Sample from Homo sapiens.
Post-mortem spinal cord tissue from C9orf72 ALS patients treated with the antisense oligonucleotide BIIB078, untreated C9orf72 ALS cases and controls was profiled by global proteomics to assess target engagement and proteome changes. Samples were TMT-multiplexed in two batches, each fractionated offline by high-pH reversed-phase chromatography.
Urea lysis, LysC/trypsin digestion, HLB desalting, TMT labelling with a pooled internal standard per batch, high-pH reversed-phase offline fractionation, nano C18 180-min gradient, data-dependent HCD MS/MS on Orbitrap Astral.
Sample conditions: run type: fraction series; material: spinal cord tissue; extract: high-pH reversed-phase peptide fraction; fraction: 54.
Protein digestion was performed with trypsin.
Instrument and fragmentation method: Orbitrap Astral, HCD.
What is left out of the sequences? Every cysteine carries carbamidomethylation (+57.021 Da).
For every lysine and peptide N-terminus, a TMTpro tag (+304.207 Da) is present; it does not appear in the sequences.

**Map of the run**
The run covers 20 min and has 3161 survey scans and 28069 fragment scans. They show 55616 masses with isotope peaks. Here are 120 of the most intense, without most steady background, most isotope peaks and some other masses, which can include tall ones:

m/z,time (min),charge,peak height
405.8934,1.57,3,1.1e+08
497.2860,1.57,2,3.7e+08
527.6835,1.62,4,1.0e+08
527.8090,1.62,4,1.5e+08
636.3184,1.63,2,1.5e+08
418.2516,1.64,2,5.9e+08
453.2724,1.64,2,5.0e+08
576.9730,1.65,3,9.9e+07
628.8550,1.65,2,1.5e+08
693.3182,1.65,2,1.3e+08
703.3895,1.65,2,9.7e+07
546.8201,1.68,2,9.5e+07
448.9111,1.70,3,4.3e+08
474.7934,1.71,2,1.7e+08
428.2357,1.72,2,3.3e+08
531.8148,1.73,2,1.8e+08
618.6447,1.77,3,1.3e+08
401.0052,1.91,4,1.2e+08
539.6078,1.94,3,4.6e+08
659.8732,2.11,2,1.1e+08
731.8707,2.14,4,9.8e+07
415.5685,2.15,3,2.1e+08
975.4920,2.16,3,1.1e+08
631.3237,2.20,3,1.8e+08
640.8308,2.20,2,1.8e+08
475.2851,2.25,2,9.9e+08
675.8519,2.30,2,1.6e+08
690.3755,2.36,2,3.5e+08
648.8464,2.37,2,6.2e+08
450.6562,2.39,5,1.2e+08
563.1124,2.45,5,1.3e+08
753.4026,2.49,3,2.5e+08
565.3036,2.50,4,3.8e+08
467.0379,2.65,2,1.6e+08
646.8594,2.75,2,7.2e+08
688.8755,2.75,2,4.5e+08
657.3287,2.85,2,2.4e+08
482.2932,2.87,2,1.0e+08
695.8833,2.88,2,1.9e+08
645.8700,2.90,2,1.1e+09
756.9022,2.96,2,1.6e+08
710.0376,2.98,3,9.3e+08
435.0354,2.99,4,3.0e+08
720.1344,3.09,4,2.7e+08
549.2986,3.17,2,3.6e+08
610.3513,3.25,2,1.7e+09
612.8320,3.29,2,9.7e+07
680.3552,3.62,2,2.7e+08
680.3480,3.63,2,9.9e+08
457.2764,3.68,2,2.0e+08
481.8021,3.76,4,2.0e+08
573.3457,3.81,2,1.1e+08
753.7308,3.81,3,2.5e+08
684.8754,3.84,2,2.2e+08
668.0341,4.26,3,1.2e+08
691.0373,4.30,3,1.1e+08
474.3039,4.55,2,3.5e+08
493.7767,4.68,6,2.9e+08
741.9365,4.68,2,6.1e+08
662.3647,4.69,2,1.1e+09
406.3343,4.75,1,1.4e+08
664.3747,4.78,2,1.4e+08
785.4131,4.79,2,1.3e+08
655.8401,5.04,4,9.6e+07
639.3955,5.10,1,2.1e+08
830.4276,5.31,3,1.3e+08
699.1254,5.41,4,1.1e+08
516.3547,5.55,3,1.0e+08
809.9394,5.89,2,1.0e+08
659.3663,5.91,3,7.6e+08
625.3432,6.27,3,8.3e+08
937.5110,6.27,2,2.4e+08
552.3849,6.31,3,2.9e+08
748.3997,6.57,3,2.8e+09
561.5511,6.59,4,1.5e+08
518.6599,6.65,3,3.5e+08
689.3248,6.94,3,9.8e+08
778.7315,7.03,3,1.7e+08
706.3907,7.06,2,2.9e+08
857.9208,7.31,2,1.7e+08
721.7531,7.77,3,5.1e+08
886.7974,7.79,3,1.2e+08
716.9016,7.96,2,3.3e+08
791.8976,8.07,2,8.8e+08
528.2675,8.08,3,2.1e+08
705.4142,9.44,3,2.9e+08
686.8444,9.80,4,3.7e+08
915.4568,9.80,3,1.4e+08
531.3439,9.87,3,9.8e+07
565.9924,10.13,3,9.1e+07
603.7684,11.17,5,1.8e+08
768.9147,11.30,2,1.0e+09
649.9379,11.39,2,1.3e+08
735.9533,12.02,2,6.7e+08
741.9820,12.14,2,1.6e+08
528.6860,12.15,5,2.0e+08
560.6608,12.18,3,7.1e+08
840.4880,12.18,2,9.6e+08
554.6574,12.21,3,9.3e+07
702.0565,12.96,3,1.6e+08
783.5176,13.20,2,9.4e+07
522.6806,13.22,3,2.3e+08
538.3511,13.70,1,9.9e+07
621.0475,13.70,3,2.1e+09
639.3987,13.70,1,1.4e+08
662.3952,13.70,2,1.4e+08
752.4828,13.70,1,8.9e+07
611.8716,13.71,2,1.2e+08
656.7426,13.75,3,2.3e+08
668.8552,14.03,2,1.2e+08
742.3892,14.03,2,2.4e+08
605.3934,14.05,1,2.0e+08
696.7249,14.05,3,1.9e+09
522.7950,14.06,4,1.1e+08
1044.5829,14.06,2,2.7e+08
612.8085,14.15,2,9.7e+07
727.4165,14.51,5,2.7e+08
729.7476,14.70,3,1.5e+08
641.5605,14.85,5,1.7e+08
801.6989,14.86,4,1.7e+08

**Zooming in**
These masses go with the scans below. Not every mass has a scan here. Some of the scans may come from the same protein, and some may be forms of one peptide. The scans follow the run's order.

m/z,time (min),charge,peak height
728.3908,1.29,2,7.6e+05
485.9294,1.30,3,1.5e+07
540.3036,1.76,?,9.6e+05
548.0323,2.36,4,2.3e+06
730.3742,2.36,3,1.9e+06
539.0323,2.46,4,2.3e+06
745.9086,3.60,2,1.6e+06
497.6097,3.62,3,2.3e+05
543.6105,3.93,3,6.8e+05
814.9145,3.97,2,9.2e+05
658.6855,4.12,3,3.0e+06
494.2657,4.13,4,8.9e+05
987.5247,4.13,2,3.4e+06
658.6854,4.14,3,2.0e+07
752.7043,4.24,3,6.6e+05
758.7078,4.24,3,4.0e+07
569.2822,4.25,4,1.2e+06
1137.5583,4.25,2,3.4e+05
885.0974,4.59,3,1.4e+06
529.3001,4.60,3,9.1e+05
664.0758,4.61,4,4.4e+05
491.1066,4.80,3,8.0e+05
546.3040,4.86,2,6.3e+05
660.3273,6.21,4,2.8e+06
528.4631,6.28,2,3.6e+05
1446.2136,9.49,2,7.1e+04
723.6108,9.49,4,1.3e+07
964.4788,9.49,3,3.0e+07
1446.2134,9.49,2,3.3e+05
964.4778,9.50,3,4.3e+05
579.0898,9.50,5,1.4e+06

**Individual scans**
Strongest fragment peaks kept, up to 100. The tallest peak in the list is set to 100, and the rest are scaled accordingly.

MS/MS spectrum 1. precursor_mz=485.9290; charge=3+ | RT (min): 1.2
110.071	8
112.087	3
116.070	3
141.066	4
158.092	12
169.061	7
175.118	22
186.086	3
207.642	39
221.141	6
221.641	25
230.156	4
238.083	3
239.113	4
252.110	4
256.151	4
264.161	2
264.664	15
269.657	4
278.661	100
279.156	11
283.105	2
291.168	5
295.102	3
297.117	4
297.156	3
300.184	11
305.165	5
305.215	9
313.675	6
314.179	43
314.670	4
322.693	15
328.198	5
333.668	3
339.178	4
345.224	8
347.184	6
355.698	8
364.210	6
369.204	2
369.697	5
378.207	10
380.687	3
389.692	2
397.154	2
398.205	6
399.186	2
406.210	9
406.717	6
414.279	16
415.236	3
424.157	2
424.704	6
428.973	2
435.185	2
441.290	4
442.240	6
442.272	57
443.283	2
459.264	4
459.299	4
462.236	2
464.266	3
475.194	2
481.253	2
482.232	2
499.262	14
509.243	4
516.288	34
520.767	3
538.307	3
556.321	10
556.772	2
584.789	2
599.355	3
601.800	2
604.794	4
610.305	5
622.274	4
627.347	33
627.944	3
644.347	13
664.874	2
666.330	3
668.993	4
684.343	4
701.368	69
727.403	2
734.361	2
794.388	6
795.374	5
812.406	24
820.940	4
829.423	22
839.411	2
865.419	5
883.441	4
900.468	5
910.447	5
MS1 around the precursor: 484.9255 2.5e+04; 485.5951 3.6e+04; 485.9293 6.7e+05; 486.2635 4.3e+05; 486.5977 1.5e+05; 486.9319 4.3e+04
Peak labels: {"y1 +R": 175.118, "y3 +GL": 345.224, "y4 +N": 459.264, "y5 +G": 516.288, "y6 +Q": 644.347, "y7 +G": 701.368, "y8 +Q": 829.423, "y9 +A": 900.468, "b1 +H": 442.272, "b1²⁺": 221.641, "b2 +N": 556.321, "b2²⁺": 278.661, "b3 +A": 627.347, "b3²⁺": 314.179, "b4²⁺ +Q": 378.207, "b5²⁺ +G": 406.717, "b7²⁺ +QG": 499.262, "b9²⁺ +NG": 584.789, "y1-NH3": 158.092, "y3-NH3": 328.198, "y4-NH3": 442.240, "y7-NH3": 684.343, "y8-NH3": 812.406, "y9-NH3": 883.441, "b2-H2O": 538.307, "b2-H2O²⁺": 269.657, "b4-H2O²⁺": 369.204, "b4-NH3²⁺": 369.697, "b5-NH3²⁺": 398.205, "b6-NH3²⁺": 462.236, "a1": 414.279, "a3": 599.355, "int(NA)": 186.086, "imm H": 110.071, "imm R-NH3": 112.087, "whole tag": 305.215}
Interpretation: HNAQGQGNGLR
Confidence: 99%

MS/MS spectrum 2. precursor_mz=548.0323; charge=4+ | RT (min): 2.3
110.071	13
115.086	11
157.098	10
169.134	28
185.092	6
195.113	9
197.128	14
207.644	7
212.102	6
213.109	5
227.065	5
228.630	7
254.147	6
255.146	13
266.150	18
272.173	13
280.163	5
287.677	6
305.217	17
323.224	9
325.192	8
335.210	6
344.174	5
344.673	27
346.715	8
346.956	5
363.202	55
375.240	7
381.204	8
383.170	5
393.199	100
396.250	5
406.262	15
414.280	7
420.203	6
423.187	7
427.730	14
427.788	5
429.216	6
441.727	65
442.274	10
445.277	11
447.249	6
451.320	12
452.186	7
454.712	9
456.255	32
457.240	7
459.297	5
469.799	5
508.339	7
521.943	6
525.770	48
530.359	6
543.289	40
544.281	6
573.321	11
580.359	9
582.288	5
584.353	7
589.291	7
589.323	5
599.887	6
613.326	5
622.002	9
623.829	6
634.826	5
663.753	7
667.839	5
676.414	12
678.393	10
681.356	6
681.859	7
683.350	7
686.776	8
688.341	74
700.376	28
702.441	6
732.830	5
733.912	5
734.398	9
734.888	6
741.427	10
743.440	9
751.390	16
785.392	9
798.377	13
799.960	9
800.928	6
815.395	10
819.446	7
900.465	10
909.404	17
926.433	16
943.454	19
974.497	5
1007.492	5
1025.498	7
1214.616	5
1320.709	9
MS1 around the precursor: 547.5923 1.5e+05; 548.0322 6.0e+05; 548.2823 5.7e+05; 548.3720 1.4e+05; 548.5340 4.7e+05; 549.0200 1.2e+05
Peak labels: {"y2 +PR": 272.173, "y4 +PS": 456.255, "y4²⁺": 228.630, "y5 +S": 543.289, "y6 +R(+0.98)": 700.376, "y7 +D": 815.395, "y8 +Q": 943.454, "y14²⁺": 751.390, "b1 +H": 442.274, "b2 +M": 573.321, "b3 +D": 688.341, "b3²⁺": 344.673, "b4 +P": 785.392, "b4²⁺": 393.199, "b5²⁺ +P": 441.727, "b7²⁺ +PA": 525.770, "b9²⁺ +PV": 623.829, "y2-NH3": 255.146, "y6-NH3": 683.350, "y7-NH3": 798.377, "y8-NH3": 926.433, "y9-NH3": 1025.498, "a1": 414.280, "int(SP-CO)": 157.098, "int(PV-CO)": 169.134, "int(SP)": 185.092, "int(PP)": 195.113, "int(PV)": 197.128, "int(PPA)": 266.150, "int(PPPA)": 363.202, "imm H": 110.071, "whole tag": 305.217}
Interpretation: HMDPPPAPVQDR(+0.98)SPSPR
Confidence: 90%

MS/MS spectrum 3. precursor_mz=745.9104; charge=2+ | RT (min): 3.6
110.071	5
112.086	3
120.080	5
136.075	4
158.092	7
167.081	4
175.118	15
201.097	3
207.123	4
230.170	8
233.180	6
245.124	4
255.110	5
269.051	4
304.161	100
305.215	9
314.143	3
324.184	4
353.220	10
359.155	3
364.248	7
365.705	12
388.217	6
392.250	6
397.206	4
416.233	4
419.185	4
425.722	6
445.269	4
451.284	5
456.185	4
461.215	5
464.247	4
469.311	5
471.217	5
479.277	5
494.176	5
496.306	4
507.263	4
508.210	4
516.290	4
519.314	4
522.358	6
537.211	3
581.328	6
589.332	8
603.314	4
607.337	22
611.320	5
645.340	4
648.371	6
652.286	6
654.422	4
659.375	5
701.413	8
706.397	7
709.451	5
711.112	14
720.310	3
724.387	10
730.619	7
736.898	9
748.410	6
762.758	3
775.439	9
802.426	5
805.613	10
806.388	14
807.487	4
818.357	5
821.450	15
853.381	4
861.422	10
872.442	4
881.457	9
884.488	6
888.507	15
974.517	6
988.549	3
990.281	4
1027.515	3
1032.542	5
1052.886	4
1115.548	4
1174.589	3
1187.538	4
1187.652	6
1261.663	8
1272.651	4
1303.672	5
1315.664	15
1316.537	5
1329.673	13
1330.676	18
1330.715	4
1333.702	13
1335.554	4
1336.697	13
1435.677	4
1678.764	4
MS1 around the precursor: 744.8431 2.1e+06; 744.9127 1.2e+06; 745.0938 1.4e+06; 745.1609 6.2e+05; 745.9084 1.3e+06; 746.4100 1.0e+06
Peak labels: {"y1 +R": 175.118, "y2 +E": 304.161, "y3 +D": 419.185, "y5 +AL": 603.314, "y8 +PAL": 884.488, "b1 +S": 392.250, "b2 +S": 479.277, "b3 +Q": 607.337, "b5 +PA": 775.439, "b6 +L": 888.507, "b9 +ALD": 1187.652, "y1-NH3": 158.092, "b3-H2O": 589.332, "a1": 364.248, "a2": 451.284, "p-H2O²⁺": 736.898, "int(PALA)": 353.220, "int(PALALD)": 581.328, "imm R-NH3": 112.086, "whole tag": 305.215}
Interpretation: SSQPALALDER
Confidence: 99%

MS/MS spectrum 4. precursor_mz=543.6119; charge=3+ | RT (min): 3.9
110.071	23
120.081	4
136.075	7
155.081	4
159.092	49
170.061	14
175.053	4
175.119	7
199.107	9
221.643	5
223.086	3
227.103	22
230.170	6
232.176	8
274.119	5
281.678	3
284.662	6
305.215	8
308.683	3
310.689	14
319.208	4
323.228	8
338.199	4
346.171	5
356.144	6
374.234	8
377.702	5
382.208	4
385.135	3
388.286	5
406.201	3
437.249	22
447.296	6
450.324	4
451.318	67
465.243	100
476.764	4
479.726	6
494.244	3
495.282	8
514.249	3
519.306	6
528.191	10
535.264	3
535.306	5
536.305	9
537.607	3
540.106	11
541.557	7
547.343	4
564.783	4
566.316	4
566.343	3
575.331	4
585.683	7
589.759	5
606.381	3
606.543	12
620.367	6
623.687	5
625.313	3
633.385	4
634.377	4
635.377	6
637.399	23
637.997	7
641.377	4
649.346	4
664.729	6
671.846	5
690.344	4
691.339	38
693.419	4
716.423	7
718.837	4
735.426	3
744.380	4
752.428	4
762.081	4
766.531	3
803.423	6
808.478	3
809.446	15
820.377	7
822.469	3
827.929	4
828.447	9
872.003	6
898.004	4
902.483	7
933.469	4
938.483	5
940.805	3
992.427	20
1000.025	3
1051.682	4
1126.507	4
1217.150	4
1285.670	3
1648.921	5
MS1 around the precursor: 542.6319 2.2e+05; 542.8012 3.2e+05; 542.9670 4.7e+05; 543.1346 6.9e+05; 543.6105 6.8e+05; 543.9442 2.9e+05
Peak labels: {"y1 +K": 451.318, "y2 +W": 637.399, "y3 +D": 752.428, "y4 +G": 809.446, "y5 +E": 938.483, "b1 +C": 465.243, "b3 +PE": 691.339, "b4 +E": 820.377, "b6 +GD": 992.427, "y2-NH3": 620.367, "y2-NH3²⁺": 310.689, "a1": 437.249, "p-H2O³⁺": 537.607, "int(PE-CO)": 199.107, "int(PE)": 227.103, "int(PEE)": 356.144, "int(PEEGD)": 528.191, "imm W": 159.092, "whole tag": 305.215}
Interpretation: CPEEGDWK
Confidence: 99%

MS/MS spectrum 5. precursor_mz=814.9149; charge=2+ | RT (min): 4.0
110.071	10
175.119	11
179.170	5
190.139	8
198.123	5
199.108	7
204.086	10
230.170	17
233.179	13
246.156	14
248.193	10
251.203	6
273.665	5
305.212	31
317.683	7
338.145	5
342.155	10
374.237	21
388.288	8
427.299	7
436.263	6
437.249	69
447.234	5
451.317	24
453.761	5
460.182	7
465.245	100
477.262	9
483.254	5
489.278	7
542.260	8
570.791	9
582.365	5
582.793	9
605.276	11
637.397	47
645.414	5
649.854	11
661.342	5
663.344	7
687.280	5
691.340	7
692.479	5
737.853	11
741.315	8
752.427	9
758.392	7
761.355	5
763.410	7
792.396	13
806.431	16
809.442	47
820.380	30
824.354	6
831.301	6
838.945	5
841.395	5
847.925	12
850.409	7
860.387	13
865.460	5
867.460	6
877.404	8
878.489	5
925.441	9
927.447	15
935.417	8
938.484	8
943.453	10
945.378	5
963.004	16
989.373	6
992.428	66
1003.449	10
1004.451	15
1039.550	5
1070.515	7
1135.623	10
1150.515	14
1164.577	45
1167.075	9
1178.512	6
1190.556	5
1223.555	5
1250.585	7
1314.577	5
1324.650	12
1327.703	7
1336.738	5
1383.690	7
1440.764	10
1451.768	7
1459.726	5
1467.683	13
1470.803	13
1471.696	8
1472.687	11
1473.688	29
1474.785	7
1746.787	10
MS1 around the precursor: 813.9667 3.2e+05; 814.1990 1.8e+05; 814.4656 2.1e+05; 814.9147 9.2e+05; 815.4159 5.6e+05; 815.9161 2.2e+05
The same neutral mass as scan 4, at another charge and at about the same time. The peaks in common include that scan's b3, b4, b6, y1, y2, y3, y4 and y5.
Peak labels: {"y1 +K": 451.317, "y2 +W": 637.397, "y3 +D": 752.427, "y4 +G": 809.442, "y5 +E": 938.484, "y7 +PE": 1164.577, "y7²⁺": 582.793, "b1 +C": 465.245, "b3 +PE": 691.340, "b4 +E": 820.380, "b5 +G": 877.404, "b6 +D": 992.428, "b7 +W": 1178.512, "a1": 437.249, "a3": 663.344, "a7": 1150.515, "whole tag": 305.212}
Interpretation: CPEEGDWK
Confidence: 99%

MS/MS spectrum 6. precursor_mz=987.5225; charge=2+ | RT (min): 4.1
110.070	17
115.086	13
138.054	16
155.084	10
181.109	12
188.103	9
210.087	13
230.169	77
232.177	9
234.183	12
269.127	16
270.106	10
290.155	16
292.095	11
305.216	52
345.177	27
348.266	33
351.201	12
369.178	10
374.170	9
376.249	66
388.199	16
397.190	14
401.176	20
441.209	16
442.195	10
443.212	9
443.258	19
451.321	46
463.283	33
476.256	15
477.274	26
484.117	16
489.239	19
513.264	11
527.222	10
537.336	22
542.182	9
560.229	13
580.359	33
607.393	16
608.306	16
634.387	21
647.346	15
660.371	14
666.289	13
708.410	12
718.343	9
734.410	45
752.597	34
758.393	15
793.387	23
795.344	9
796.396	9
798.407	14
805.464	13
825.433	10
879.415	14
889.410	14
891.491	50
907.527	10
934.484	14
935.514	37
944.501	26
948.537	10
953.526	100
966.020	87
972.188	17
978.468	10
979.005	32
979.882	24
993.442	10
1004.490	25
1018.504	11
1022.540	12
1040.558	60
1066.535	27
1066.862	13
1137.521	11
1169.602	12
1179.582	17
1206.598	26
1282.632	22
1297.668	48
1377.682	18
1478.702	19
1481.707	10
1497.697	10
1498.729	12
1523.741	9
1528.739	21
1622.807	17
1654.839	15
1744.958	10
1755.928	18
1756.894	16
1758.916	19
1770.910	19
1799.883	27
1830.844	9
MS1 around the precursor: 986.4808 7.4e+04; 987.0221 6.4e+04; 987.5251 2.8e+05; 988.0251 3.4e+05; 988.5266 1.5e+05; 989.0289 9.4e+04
Peak labels: {"y1 +K": 451.321, "y2 +E": 580.359, "y5 +PFE": 953.526, "y6 +S": 1040.558, "y7 +E": 1169.602, "y9 +GA": 1297.668, "b1 +A": 376.249, "b2 +S": 463.283, "b5 +GR(+0.98)G": 734.410, "b6 +A": 805.464, "b7 +E": 934.484, "b12": 1523.741, "y5-H2O": 935.514, "y6-H2O": 1022.540, "b4-NH3": 660.371, "b8-NH3": 1004.490, "b11-NH3": 1377.682, "p-NH3²⁺": 979.005, "int(PFE)": 374.170, "whole tag": 305.216}
Interpretation: ASGR(+0.98)GAESPFEEK
Confidence: 90%

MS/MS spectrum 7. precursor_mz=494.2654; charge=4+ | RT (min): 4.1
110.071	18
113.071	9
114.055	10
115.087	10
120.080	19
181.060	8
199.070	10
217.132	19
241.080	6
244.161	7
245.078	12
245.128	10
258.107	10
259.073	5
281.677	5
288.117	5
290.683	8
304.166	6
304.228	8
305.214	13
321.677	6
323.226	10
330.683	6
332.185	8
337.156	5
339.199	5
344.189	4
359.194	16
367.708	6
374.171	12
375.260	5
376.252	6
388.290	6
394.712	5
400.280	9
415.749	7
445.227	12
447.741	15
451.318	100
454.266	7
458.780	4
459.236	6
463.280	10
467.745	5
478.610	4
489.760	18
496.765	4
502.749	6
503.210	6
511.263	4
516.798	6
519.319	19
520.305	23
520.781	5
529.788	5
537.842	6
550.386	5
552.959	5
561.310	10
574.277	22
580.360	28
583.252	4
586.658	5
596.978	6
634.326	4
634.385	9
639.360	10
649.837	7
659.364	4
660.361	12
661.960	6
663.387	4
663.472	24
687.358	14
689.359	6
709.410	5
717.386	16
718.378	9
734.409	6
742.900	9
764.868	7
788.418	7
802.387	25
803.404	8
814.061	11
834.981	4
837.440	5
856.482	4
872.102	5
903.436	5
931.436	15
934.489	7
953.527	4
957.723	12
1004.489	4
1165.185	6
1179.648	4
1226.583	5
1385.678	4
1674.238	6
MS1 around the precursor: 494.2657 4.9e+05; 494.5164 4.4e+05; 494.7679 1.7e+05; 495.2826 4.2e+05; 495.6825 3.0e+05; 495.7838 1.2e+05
Same neutral mass as scan 6, at another charge and at about the same time. Recurring here: that scan's b1, b2, b5, b7, y1, y2 and y5.
Peak labels: {"y1 +K": 451.318, "y2 +E": 580.360, "y2²⁺": 290.683, "y3 +E": 709.410, "y4 +F": 856.482, "y5 +P": 953.527, "y6²⁺ +S": 520.781, "b1 +A": 376.252, "b2 +S": 463.280, "b3 +G": 520.305, "b4²⁺ +R(+0.98)": 339.199, "b5 +G": 734.409, "b5²⁺": 367.708, "b7 +AE": 934.489, "b7²⁺": 467.745, "b8²⁺ +S": 511.263, "y2-H2O²⁺": 281.677, "b4-NH3": 660.361, "b4-NH3²⁺": 330.683, "b5-NH3": 717.386, "b5-NH3²⁺": 359.194, "b6-NH3": 788.418, "b6-NH3²⁺": 394.712, "b7-NH3²⁺": 459.236, "b8-NH3": 1004.489, "b8-NH3²⁺": 502.749, "p-H2O⁴⁺": 489.760, "int(GAE)": 258.107, "int(AES)": 288.117, "int(PFE)": 374.171, "int(PFEE)": 503.210, "imm F": 120.080, "whole tag": 305.214}
Interpretation: ASGR(+0.98)GAESPFEEK
Confidence: 85%

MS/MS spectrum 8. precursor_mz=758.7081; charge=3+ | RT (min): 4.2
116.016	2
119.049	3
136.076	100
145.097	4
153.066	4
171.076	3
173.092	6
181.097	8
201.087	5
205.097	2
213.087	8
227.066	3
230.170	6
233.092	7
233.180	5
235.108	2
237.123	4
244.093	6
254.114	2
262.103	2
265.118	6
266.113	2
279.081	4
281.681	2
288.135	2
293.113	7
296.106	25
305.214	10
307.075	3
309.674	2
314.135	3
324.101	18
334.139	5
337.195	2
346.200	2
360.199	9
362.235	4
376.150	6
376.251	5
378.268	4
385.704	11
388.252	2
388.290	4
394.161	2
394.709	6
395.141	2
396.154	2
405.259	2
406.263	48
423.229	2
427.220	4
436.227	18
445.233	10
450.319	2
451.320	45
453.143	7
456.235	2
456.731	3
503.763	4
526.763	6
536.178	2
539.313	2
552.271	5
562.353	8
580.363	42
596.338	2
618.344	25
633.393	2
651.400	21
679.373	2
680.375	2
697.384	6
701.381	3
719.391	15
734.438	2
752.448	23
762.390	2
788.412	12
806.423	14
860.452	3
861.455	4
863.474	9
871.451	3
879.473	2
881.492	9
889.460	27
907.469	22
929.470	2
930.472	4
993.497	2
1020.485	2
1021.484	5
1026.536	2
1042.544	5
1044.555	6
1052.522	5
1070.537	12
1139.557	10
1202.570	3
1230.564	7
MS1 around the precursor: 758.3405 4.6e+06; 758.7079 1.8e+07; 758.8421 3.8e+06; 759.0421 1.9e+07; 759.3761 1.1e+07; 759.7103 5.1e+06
Peak labels: {"y1 +K": 451.320, "y2 +E": 580.363, "y3 +A": 651.400, "y4 +T": 752.448, "y5 +E": 881.492, "y6 +Y": 1044.555, "b1 +T": 406.263, "b3 +PD": 618.344, "b4 +T": 719.391, "b5 +S": 806.423, "b6 +T": 907.469, "b7 +Y": 1070.537, "b8 +C": 1230.564, "y2-H2O": 562.353, "y2-H2O²⁺": 281.681, "y3-H2O": 633.393, "y4-H2O": 734.438, "y5-H2O": 863.474, "y6-H2O": 1026.536, "b4-H2O": 701.381, "b5-H2O": 788.412, "b6-H2O": 889.460, "b7-H2O": 1052.522, "a1": 378.268, "a6": 879.473, "a7": 1042.544, "a8": 1202.570, "int(TA-CO)": 145.097, "int(TA)": 173.092, "int(AE)": 201.087, "int(PD)": 213.087, "int(TY-CO)": 237.123, "int(TY)": 265.118, "int(YE)": 293.113, "int(YC-CO)": 296.106, "int(PDT)": 314.135, "int(YC)": 324.101, "int(YET-H2O)": 376.150, "int(YET)": 394.161, "int(CYE)": 453.143, "imm Y": 136.076, "whole tag": 305.214}
Interpretation: TPDTSTYCYETAEK
Confidence: 99%

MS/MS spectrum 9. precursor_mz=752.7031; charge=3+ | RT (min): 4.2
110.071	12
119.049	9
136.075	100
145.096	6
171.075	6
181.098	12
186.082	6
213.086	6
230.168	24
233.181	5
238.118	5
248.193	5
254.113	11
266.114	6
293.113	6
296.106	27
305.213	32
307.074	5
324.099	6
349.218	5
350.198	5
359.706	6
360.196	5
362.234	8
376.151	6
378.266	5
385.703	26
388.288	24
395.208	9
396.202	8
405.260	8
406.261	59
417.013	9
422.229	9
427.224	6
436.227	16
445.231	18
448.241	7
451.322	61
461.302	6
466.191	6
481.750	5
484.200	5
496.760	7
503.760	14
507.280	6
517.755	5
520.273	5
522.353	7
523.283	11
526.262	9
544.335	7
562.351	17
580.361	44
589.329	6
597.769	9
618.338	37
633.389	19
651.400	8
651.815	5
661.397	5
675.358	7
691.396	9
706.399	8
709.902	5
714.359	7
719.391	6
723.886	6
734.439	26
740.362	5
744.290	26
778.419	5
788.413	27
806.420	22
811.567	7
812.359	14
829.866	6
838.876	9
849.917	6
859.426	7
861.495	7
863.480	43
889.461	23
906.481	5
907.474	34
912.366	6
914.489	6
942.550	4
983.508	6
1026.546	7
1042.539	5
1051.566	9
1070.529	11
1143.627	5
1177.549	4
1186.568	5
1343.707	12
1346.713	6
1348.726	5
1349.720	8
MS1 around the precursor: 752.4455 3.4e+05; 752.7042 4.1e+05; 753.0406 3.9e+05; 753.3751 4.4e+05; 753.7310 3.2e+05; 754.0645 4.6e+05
Against scan 8, the neutral mass is about 18.01 Da lighter. Shared peaks include that scan's b3, b4, b5, b6, b7, y1, y2 and y3. Shifted by that mass: that scan's y4 to 734.439, y5 to 863.480, y6 to 1026.546.
Peak labels: {"y1 +K": 451.322, "y2 +E": 580.361, "y3 +A": 651.400, "y4 +T(-18.01)": 734.439, "y5 +E": 863.480, "y6 +Y": 1026.546, "y7 +C": 1186.568, "b1 +T": 406.261, "b3 +PD": 618.338, "b4 +T": 719.391, "b5 +S": 806.420, "b6 +T": 907.474, "b7 +Y": 1070.529, "y2-H2O": 562.351, "y3-H2O": 633.389, "b5-H2O": 788.413, "b6-H2O": 889.461, "a1": 378.266, "a4": 691.396, "a7": 1042.539, "int(PD)": 213.086, "int(YE)": 293.113, "int(YC-CO)": 296.106, "int(YC)": 324.099, "int(YET(-18.01))": 376.151, "imm Y": 136.075, "whole tag": 305.213}
Interpretation: TPDTSTYCYET(-18.01)AEK
Confidence: 65%
Other candidates: TPDTSTYCYETAE(-18.01)K (confidence 15%)
Localization is not certain.

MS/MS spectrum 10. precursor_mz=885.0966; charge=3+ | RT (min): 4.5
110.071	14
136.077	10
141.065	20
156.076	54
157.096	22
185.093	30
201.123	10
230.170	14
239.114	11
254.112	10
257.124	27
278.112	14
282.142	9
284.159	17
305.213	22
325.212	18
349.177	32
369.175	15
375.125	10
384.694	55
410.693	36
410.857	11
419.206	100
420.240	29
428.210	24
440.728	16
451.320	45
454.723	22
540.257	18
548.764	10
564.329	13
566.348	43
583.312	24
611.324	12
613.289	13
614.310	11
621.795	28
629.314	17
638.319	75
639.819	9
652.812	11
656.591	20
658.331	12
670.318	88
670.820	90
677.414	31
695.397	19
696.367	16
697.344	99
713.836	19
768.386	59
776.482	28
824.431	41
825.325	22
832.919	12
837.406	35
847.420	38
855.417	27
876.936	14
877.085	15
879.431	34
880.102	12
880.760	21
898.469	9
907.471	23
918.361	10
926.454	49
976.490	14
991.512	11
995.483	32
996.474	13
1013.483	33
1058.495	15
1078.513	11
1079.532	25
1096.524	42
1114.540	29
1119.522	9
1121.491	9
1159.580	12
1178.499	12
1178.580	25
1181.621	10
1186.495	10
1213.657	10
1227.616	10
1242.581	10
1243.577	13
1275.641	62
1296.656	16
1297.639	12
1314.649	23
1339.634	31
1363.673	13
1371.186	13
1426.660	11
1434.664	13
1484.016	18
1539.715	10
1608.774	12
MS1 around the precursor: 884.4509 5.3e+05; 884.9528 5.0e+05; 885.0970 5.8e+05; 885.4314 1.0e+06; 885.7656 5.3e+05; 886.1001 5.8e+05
Peak labels: {"y1 +K": 451.320, "y2 +D": 566.348, "y3 +E": 695.397, "y4 +E": 824.431, "y6 +SM(+15.99)": 1058.495, "y8 +PS": 1242.581, "y8²⁺": 621.795, "y9 +P": 1339.634, "y9²⁺": 670.318, "y10 +S": 1426.660, "y10²⁺": 713.836, "b1 +D": 420.240, "b2 +Y": 583.312, "b3 +N": 697.344, "b4 +A": 768.386, "b5 +S": 855.417, "b6 +A": 926.454, "b7 +S": 1013.483, "b8 +T": 1114.540, "b9 +I": 1227.616, "b10 +S": 1314.649, "y5-CH4SO": 907.471, "y8-CH4SO": 1178.580, "y8-NH3²⁺": 613.289, "y9-CH4SO": 1275.641, "y9-CH4SO²⁺": 638.319, "b5-H2O": 837.406, "b7-H2O": 995.483, "b8-H2O": 1096.524, "b10-H2O": 1296.656, "b10-NH3": 1297.639, "p-NH3³⁺": 879.431, "int(SPP)": 282.142, "int(SPPS)": 369.175, "imm Y": 136.077, "whole tag": 305.213, "y9²⁺ iso1": 670.820, "y8 iso1": 1243.577}
Interpretation: DYNASASTISPPSSM(+15.99)EEDK
Confidence: 99%

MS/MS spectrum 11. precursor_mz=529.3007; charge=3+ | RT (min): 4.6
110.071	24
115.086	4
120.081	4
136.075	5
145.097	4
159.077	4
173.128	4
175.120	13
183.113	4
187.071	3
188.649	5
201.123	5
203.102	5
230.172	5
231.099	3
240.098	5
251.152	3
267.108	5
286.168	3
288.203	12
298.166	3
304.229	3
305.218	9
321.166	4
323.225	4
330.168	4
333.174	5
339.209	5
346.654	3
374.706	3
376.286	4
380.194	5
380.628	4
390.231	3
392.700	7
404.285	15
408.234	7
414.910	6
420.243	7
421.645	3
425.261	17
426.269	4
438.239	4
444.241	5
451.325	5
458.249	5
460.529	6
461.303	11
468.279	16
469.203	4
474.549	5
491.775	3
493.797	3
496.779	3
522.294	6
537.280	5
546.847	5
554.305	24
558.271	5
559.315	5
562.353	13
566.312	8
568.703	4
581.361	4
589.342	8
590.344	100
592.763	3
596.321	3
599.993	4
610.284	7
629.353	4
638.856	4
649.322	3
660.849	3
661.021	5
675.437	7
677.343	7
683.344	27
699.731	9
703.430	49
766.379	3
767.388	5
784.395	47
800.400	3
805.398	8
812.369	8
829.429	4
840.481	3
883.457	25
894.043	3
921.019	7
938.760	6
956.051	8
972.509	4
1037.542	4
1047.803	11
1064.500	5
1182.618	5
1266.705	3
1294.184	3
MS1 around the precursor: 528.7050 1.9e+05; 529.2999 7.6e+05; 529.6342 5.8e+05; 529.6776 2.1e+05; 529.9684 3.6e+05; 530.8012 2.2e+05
Peak labels: {"y1 +R": 175.120, "y2 +L": 288.203, "y3 +H": 425.261, "y4 +E": 554.305, "y5 +E": 683.344, "y6 +T": 784.395, "y6²⁺": 392.700, "y7 +V": 883.457, "y10 +GEI": 1182.618, "b1 +V": 404.285, "b2 +G": 461.303, "b3 +E": 590.344, "b4 +I": 703.430, "y3-NH3": 408.234, "y4-NH3": 537.280, "y5-H2O²⁺": 333.174, "y6-H2O": 766.379, "a1": 376.286, "a3": 562.353, "a4": 675.437, "int(GE-CO)": 159.077, "int(VT-CO)": 173.128, "int(VT-H2O)": 183.113, "int(GE)": 187.071, "int(VT)": 201.123, "int(TE-CO)": 203.102, "int(TE)": 231.099, "int(HL)": 251.152, "int(EH)": 267.108, "int(VTE)": 330.168, "int(EHL)": 380.194, "imm H": 110.071}
Interpretation: VGEIVTEEHLR
Confidence: 99%

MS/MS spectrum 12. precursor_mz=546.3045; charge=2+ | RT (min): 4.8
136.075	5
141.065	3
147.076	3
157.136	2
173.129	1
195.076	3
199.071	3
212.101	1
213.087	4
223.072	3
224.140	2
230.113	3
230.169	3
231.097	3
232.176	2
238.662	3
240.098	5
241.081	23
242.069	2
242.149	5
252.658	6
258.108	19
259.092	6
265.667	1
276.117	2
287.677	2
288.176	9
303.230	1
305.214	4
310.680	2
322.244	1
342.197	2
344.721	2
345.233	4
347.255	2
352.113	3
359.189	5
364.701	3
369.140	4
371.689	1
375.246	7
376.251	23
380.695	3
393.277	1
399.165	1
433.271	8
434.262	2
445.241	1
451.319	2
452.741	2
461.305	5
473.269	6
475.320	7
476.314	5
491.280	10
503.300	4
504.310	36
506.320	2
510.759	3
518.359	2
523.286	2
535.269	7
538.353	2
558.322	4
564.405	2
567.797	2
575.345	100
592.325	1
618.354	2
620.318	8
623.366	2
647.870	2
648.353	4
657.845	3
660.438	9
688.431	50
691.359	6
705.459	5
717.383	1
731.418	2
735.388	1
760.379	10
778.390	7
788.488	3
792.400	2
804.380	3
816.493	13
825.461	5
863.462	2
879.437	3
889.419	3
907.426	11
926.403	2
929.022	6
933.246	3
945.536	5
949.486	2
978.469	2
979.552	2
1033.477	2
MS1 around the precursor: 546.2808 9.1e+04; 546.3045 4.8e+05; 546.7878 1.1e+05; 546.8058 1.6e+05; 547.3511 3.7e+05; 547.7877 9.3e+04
Peak labels: {"y1 +Q": 147.076, "y2 +E": 276.117, "b1 +A": 376.251, "b2 +Q": 504.310, "b3 +A": 575.345, "b4 +L": 688.431, "b5 +Q": 816.493, "b6 +E": 945.536, "y2-H2O": 258.108, "y2-NH3": 259.092, "b3-NH3": 558.322, "a2": 476.314, "a4": 660.438, "int(LQ)": 242.149, "whole tag": 305.214}
Interpretation: AQALQEQ
Confidence: 98%

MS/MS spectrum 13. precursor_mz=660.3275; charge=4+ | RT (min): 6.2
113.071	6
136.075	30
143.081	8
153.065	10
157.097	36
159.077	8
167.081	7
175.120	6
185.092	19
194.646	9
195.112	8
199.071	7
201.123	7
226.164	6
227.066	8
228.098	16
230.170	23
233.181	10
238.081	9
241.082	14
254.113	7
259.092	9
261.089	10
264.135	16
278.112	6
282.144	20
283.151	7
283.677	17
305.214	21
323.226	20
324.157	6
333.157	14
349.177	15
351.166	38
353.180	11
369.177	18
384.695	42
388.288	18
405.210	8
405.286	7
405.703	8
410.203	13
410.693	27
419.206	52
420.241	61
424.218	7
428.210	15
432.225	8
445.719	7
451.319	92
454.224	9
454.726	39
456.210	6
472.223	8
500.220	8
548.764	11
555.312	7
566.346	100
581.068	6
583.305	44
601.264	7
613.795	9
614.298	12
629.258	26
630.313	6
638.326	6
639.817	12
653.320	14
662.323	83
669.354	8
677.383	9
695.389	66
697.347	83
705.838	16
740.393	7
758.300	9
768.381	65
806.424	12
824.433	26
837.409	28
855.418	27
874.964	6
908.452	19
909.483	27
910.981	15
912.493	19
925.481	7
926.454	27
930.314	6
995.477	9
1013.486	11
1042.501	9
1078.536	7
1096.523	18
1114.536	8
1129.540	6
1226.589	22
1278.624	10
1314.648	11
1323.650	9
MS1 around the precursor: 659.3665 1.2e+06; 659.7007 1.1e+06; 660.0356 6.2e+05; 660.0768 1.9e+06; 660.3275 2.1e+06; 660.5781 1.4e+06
Peak labels: {"y1 +K": 451.319, "y1²⁺": 226.164, "y2 +D": 566.346, "y2²⁺": 283.677, "y3 +E": 695.389, "y4 +E": 824.433, "y6 +SM": 1042.501, "y7 +S": 1129.540, "y8 +P": 1226.589, "y8²⁺": 613.795, "y9 +P": 1323.650, "y9²⁺": 662.323, "y10²⁺ +S": 705.838, "b1 +D": 420.241, "b2 +Y": 583.305, "b3 +N": 697.347, "b4 +A": 768.381, "b5 +S": 855.418, "b6 +A": 926.454, "b7 +S": 1013.486, "b8 +T": 1114.536, "b10 +IS": 1314.648, "y3-H2O": 677.383, "y4-H2O": 806.424, "y9-H2O²⁺": 653.320, "b5-H2O": 837.409, "b6-H2O": 908.452, "b7-H2O": 995.477, "b8-H2O": 1096.523, "a2": 555.312, "a3": 669.354, "a4": 740.393, "int(SP-CO)": 157.097, "int(AS)": 159.077, "int(SP-H2O)": 167.081, "int(SP)": 185.092, "int(PP)": 195.112, "int(IS)": 201.123, "int(EE-H2O)": 241.082, "int(EE)": 259.092, "int(ME)": 261.089, "int(SPP-H2O)": 264.135, "int(YN)": 278.112, "int(SPP)": 282.144, "int(SPPS)": 369.177, "int(PPSSM)": 500.220, "int(PPSSME)": 629.258, "imm Y": 136.075, "whole tag": 305.214, "y8²⁺ iso1": 614.298}
Interpretation: DYNASASTISPPSSMEEDK as its M+1 isotope
Confidence: 99%

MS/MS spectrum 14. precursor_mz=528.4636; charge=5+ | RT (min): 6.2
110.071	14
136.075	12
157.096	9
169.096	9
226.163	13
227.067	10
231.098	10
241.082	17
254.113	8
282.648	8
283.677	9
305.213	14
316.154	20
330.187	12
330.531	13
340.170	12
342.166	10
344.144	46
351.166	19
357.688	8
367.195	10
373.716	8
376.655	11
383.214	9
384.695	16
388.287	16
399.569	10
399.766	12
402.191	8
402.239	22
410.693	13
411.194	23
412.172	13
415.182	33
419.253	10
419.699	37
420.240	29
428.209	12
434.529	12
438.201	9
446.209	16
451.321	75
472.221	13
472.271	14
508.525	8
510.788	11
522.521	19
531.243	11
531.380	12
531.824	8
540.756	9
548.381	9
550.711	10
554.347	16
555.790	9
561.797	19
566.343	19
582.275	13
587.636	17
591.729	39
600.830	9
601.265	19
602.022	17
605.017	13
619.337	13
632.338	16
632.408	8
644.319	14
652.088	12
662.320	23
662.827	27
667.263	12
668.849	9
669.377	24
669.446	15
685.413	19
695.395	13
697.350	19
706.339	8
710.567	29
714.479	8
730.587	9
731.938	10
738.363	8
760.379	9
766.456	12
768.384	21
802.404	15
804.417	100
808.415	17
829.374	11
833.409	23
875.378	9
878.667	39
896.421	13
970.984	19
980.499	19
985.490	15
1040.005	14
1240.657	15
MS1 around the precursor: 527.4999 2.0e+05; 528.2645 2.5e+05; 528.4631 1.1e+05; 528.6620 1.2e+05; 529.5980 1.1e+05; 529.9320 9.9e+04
Peak labels: {"y1 +K": 451.321, "y1²⁺": 226.163, "y2 +D": 566.343, "y2²⁺": 283.677, "y3 +E": 695.395, "y9²⁺": 662.320, "y16²⁺": 970.984, "b1 +D": 420.240, "b3 +YN": 697.350, "b4 +A": 768.384, "imm Y": 136.075, "whole tag": 305.213, "y9²⁺ iso1": 662.827}
Interpretation: DYNASASTISPPSSMEEDK as its M+1 isotope
Confidence: 75%

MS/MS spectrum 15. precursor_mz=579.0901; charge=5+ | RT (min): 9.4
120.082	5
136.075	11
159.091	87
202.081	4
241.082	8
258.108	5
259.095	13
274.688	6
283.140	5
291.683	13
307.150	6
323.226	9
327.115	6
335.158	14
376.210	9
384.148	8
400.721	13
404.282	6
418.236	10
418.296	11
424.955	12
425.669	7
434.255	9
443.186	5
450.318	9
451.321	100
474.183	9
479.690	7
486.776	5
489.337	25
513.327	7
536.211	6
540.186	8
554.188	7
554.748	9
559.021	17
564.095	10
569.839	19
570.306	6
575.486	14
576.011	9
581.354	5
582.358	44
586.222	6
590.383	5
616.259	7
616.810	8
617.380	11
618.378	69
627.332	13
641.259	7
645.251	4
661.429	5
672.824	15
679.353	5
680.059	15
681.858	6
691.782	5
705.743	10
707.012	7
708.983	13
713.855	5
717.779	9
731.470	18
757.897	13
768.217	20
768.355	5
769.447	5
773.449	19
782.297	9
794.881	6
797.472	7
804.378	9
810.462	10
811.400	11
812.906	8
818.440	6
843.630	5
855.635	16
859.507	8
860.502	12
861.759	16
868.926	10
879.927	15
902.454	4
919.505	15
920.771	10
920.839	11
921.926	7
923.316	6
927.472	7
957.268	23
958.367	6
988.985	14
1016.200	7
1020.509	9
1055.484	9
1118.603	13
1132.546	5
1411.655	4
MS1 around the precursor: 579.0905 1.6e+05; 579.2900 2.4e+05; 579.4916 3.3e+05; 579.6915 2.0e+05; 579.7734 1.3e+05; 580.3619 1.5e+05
Peak labels: {"y1 +K": 451.321, "y2 +M": 582.358, "y2²⁺": 291.683, "b1 +I": 418.296, "b2 +A": 489.337, "b3 +E": 618.378, "b4 +L": 731.470, "b5 +E": 860.502, "b7 +EE": 1118.603, "y3-NH3²⁺": 376.210, "a3": 590.383, "p-H2O⁵⁺": 575.486, "int(EEQS)": 474.183, "imm W": 159.091}
Interpretation: IAELEEEQSQGSTTNSDWMK
Confidence: 90%

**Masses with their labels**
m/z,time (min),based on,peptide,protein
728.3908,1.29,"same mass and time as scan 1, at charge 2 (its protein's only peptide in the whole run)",HNAQGQGNGLR,PPM1A (rests on one peptide)
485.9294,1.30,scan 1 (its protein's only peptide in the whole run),HNAQGQGNGLR,PPM1A (rests on one peptide)
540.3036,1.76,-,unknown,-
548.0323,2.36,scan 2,HMDPPPAPVQDR(+0.98)SPSPR,MAP1B
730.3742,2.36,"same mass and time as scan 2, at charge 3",HMDPPPAPVQDR(+0.98)SPSPR,MAP1B
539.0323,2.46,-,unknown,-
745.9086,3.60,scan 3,SSQPALALDER,MAP1B
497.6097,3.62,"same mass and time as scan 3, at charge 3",SSQPALALDER,MAP1B
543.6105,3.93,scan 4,CPEEGDWK,MAP1B
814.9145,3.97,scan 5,CPEEGDWK,MAP1B
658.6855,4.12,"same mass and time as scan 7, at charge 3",ASGR(+0.98)GAESPFEEK,MAP1B
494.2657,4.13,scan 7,ASGR(+0.98)GAESPFEEK,MAP1B
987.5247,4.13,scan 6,ASGR(+0.98)GAESPFEEK,MAP1B
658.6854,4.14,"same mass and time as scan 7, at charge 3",ASGR(+0.98)GAESPFEEK,MAP1B
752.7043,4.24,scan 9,TPDTSTYCYET(-18.01)AEK (site uncertain),MAP1B
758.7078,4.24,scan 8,TPDTSTYCYETAEK,MAP1B
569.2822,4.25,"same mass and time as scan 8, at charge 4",TPDTSTYCYETAEK,MAP1B
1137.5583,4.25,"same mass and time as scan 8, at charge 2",TPDTSTYCYETAEK,MAP1B
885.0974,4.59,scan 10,DYNASASTISPPSSM(+15.99)EEDK,MAP1B
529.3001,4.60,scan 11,VGEIVTEEHLR,MAP1B
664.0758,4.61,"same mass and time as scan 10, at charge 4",DYNASASTISPPSSM(+15.99)EEDK,MAP1B
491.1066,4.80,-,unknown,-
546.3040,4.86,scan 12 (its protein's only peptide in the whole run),AQALQEQ,ANK1 (or a close relative) (rests on one peptide)
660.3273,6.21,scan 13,DYNASASTISPPSSMEEDK as its M+1 isotope,MAP1B
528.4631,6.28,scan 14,DYNASASTISPPSSMEEDK as its M+1 isotope (uncertain),"MAP1B, if the peptide is right"
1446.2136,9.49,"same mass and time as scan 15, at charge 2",IAELEEEQSQGSTTNSDWMK,MAP1B
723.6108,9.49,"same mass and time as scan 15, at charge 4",IAELEEEQSQGSTTNSDWMK,MAP1B
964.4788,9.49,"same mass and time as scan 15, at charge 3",IAELEEEQSQGSTTNSDWMK,MAP1B
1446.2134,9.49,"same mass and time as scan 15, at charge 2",IAELEEEQSQGSTTNSDWMK,MAP1B
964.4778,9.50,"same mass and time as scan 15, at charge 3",IAELEEEQSQGSTTNSDWMK,MAP1B
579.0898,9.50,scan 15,IAELEEEQSQGSTTNSDWMK,MAP1B

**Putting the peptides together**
- Scans 2, 3, 4, 5, 6, 7, 8, 9, 10, 11, 13 and 15: 8 peptides of Microtubule-associated protein 1B (MAP1B, P46821). These scans cover residues 43-53, 190-197, 328-347, 1199-1217, 1420-1432, 1485-1495, 2034-2047 and 2197-2213 of its 2468 residues. Scan 14 may belong here too.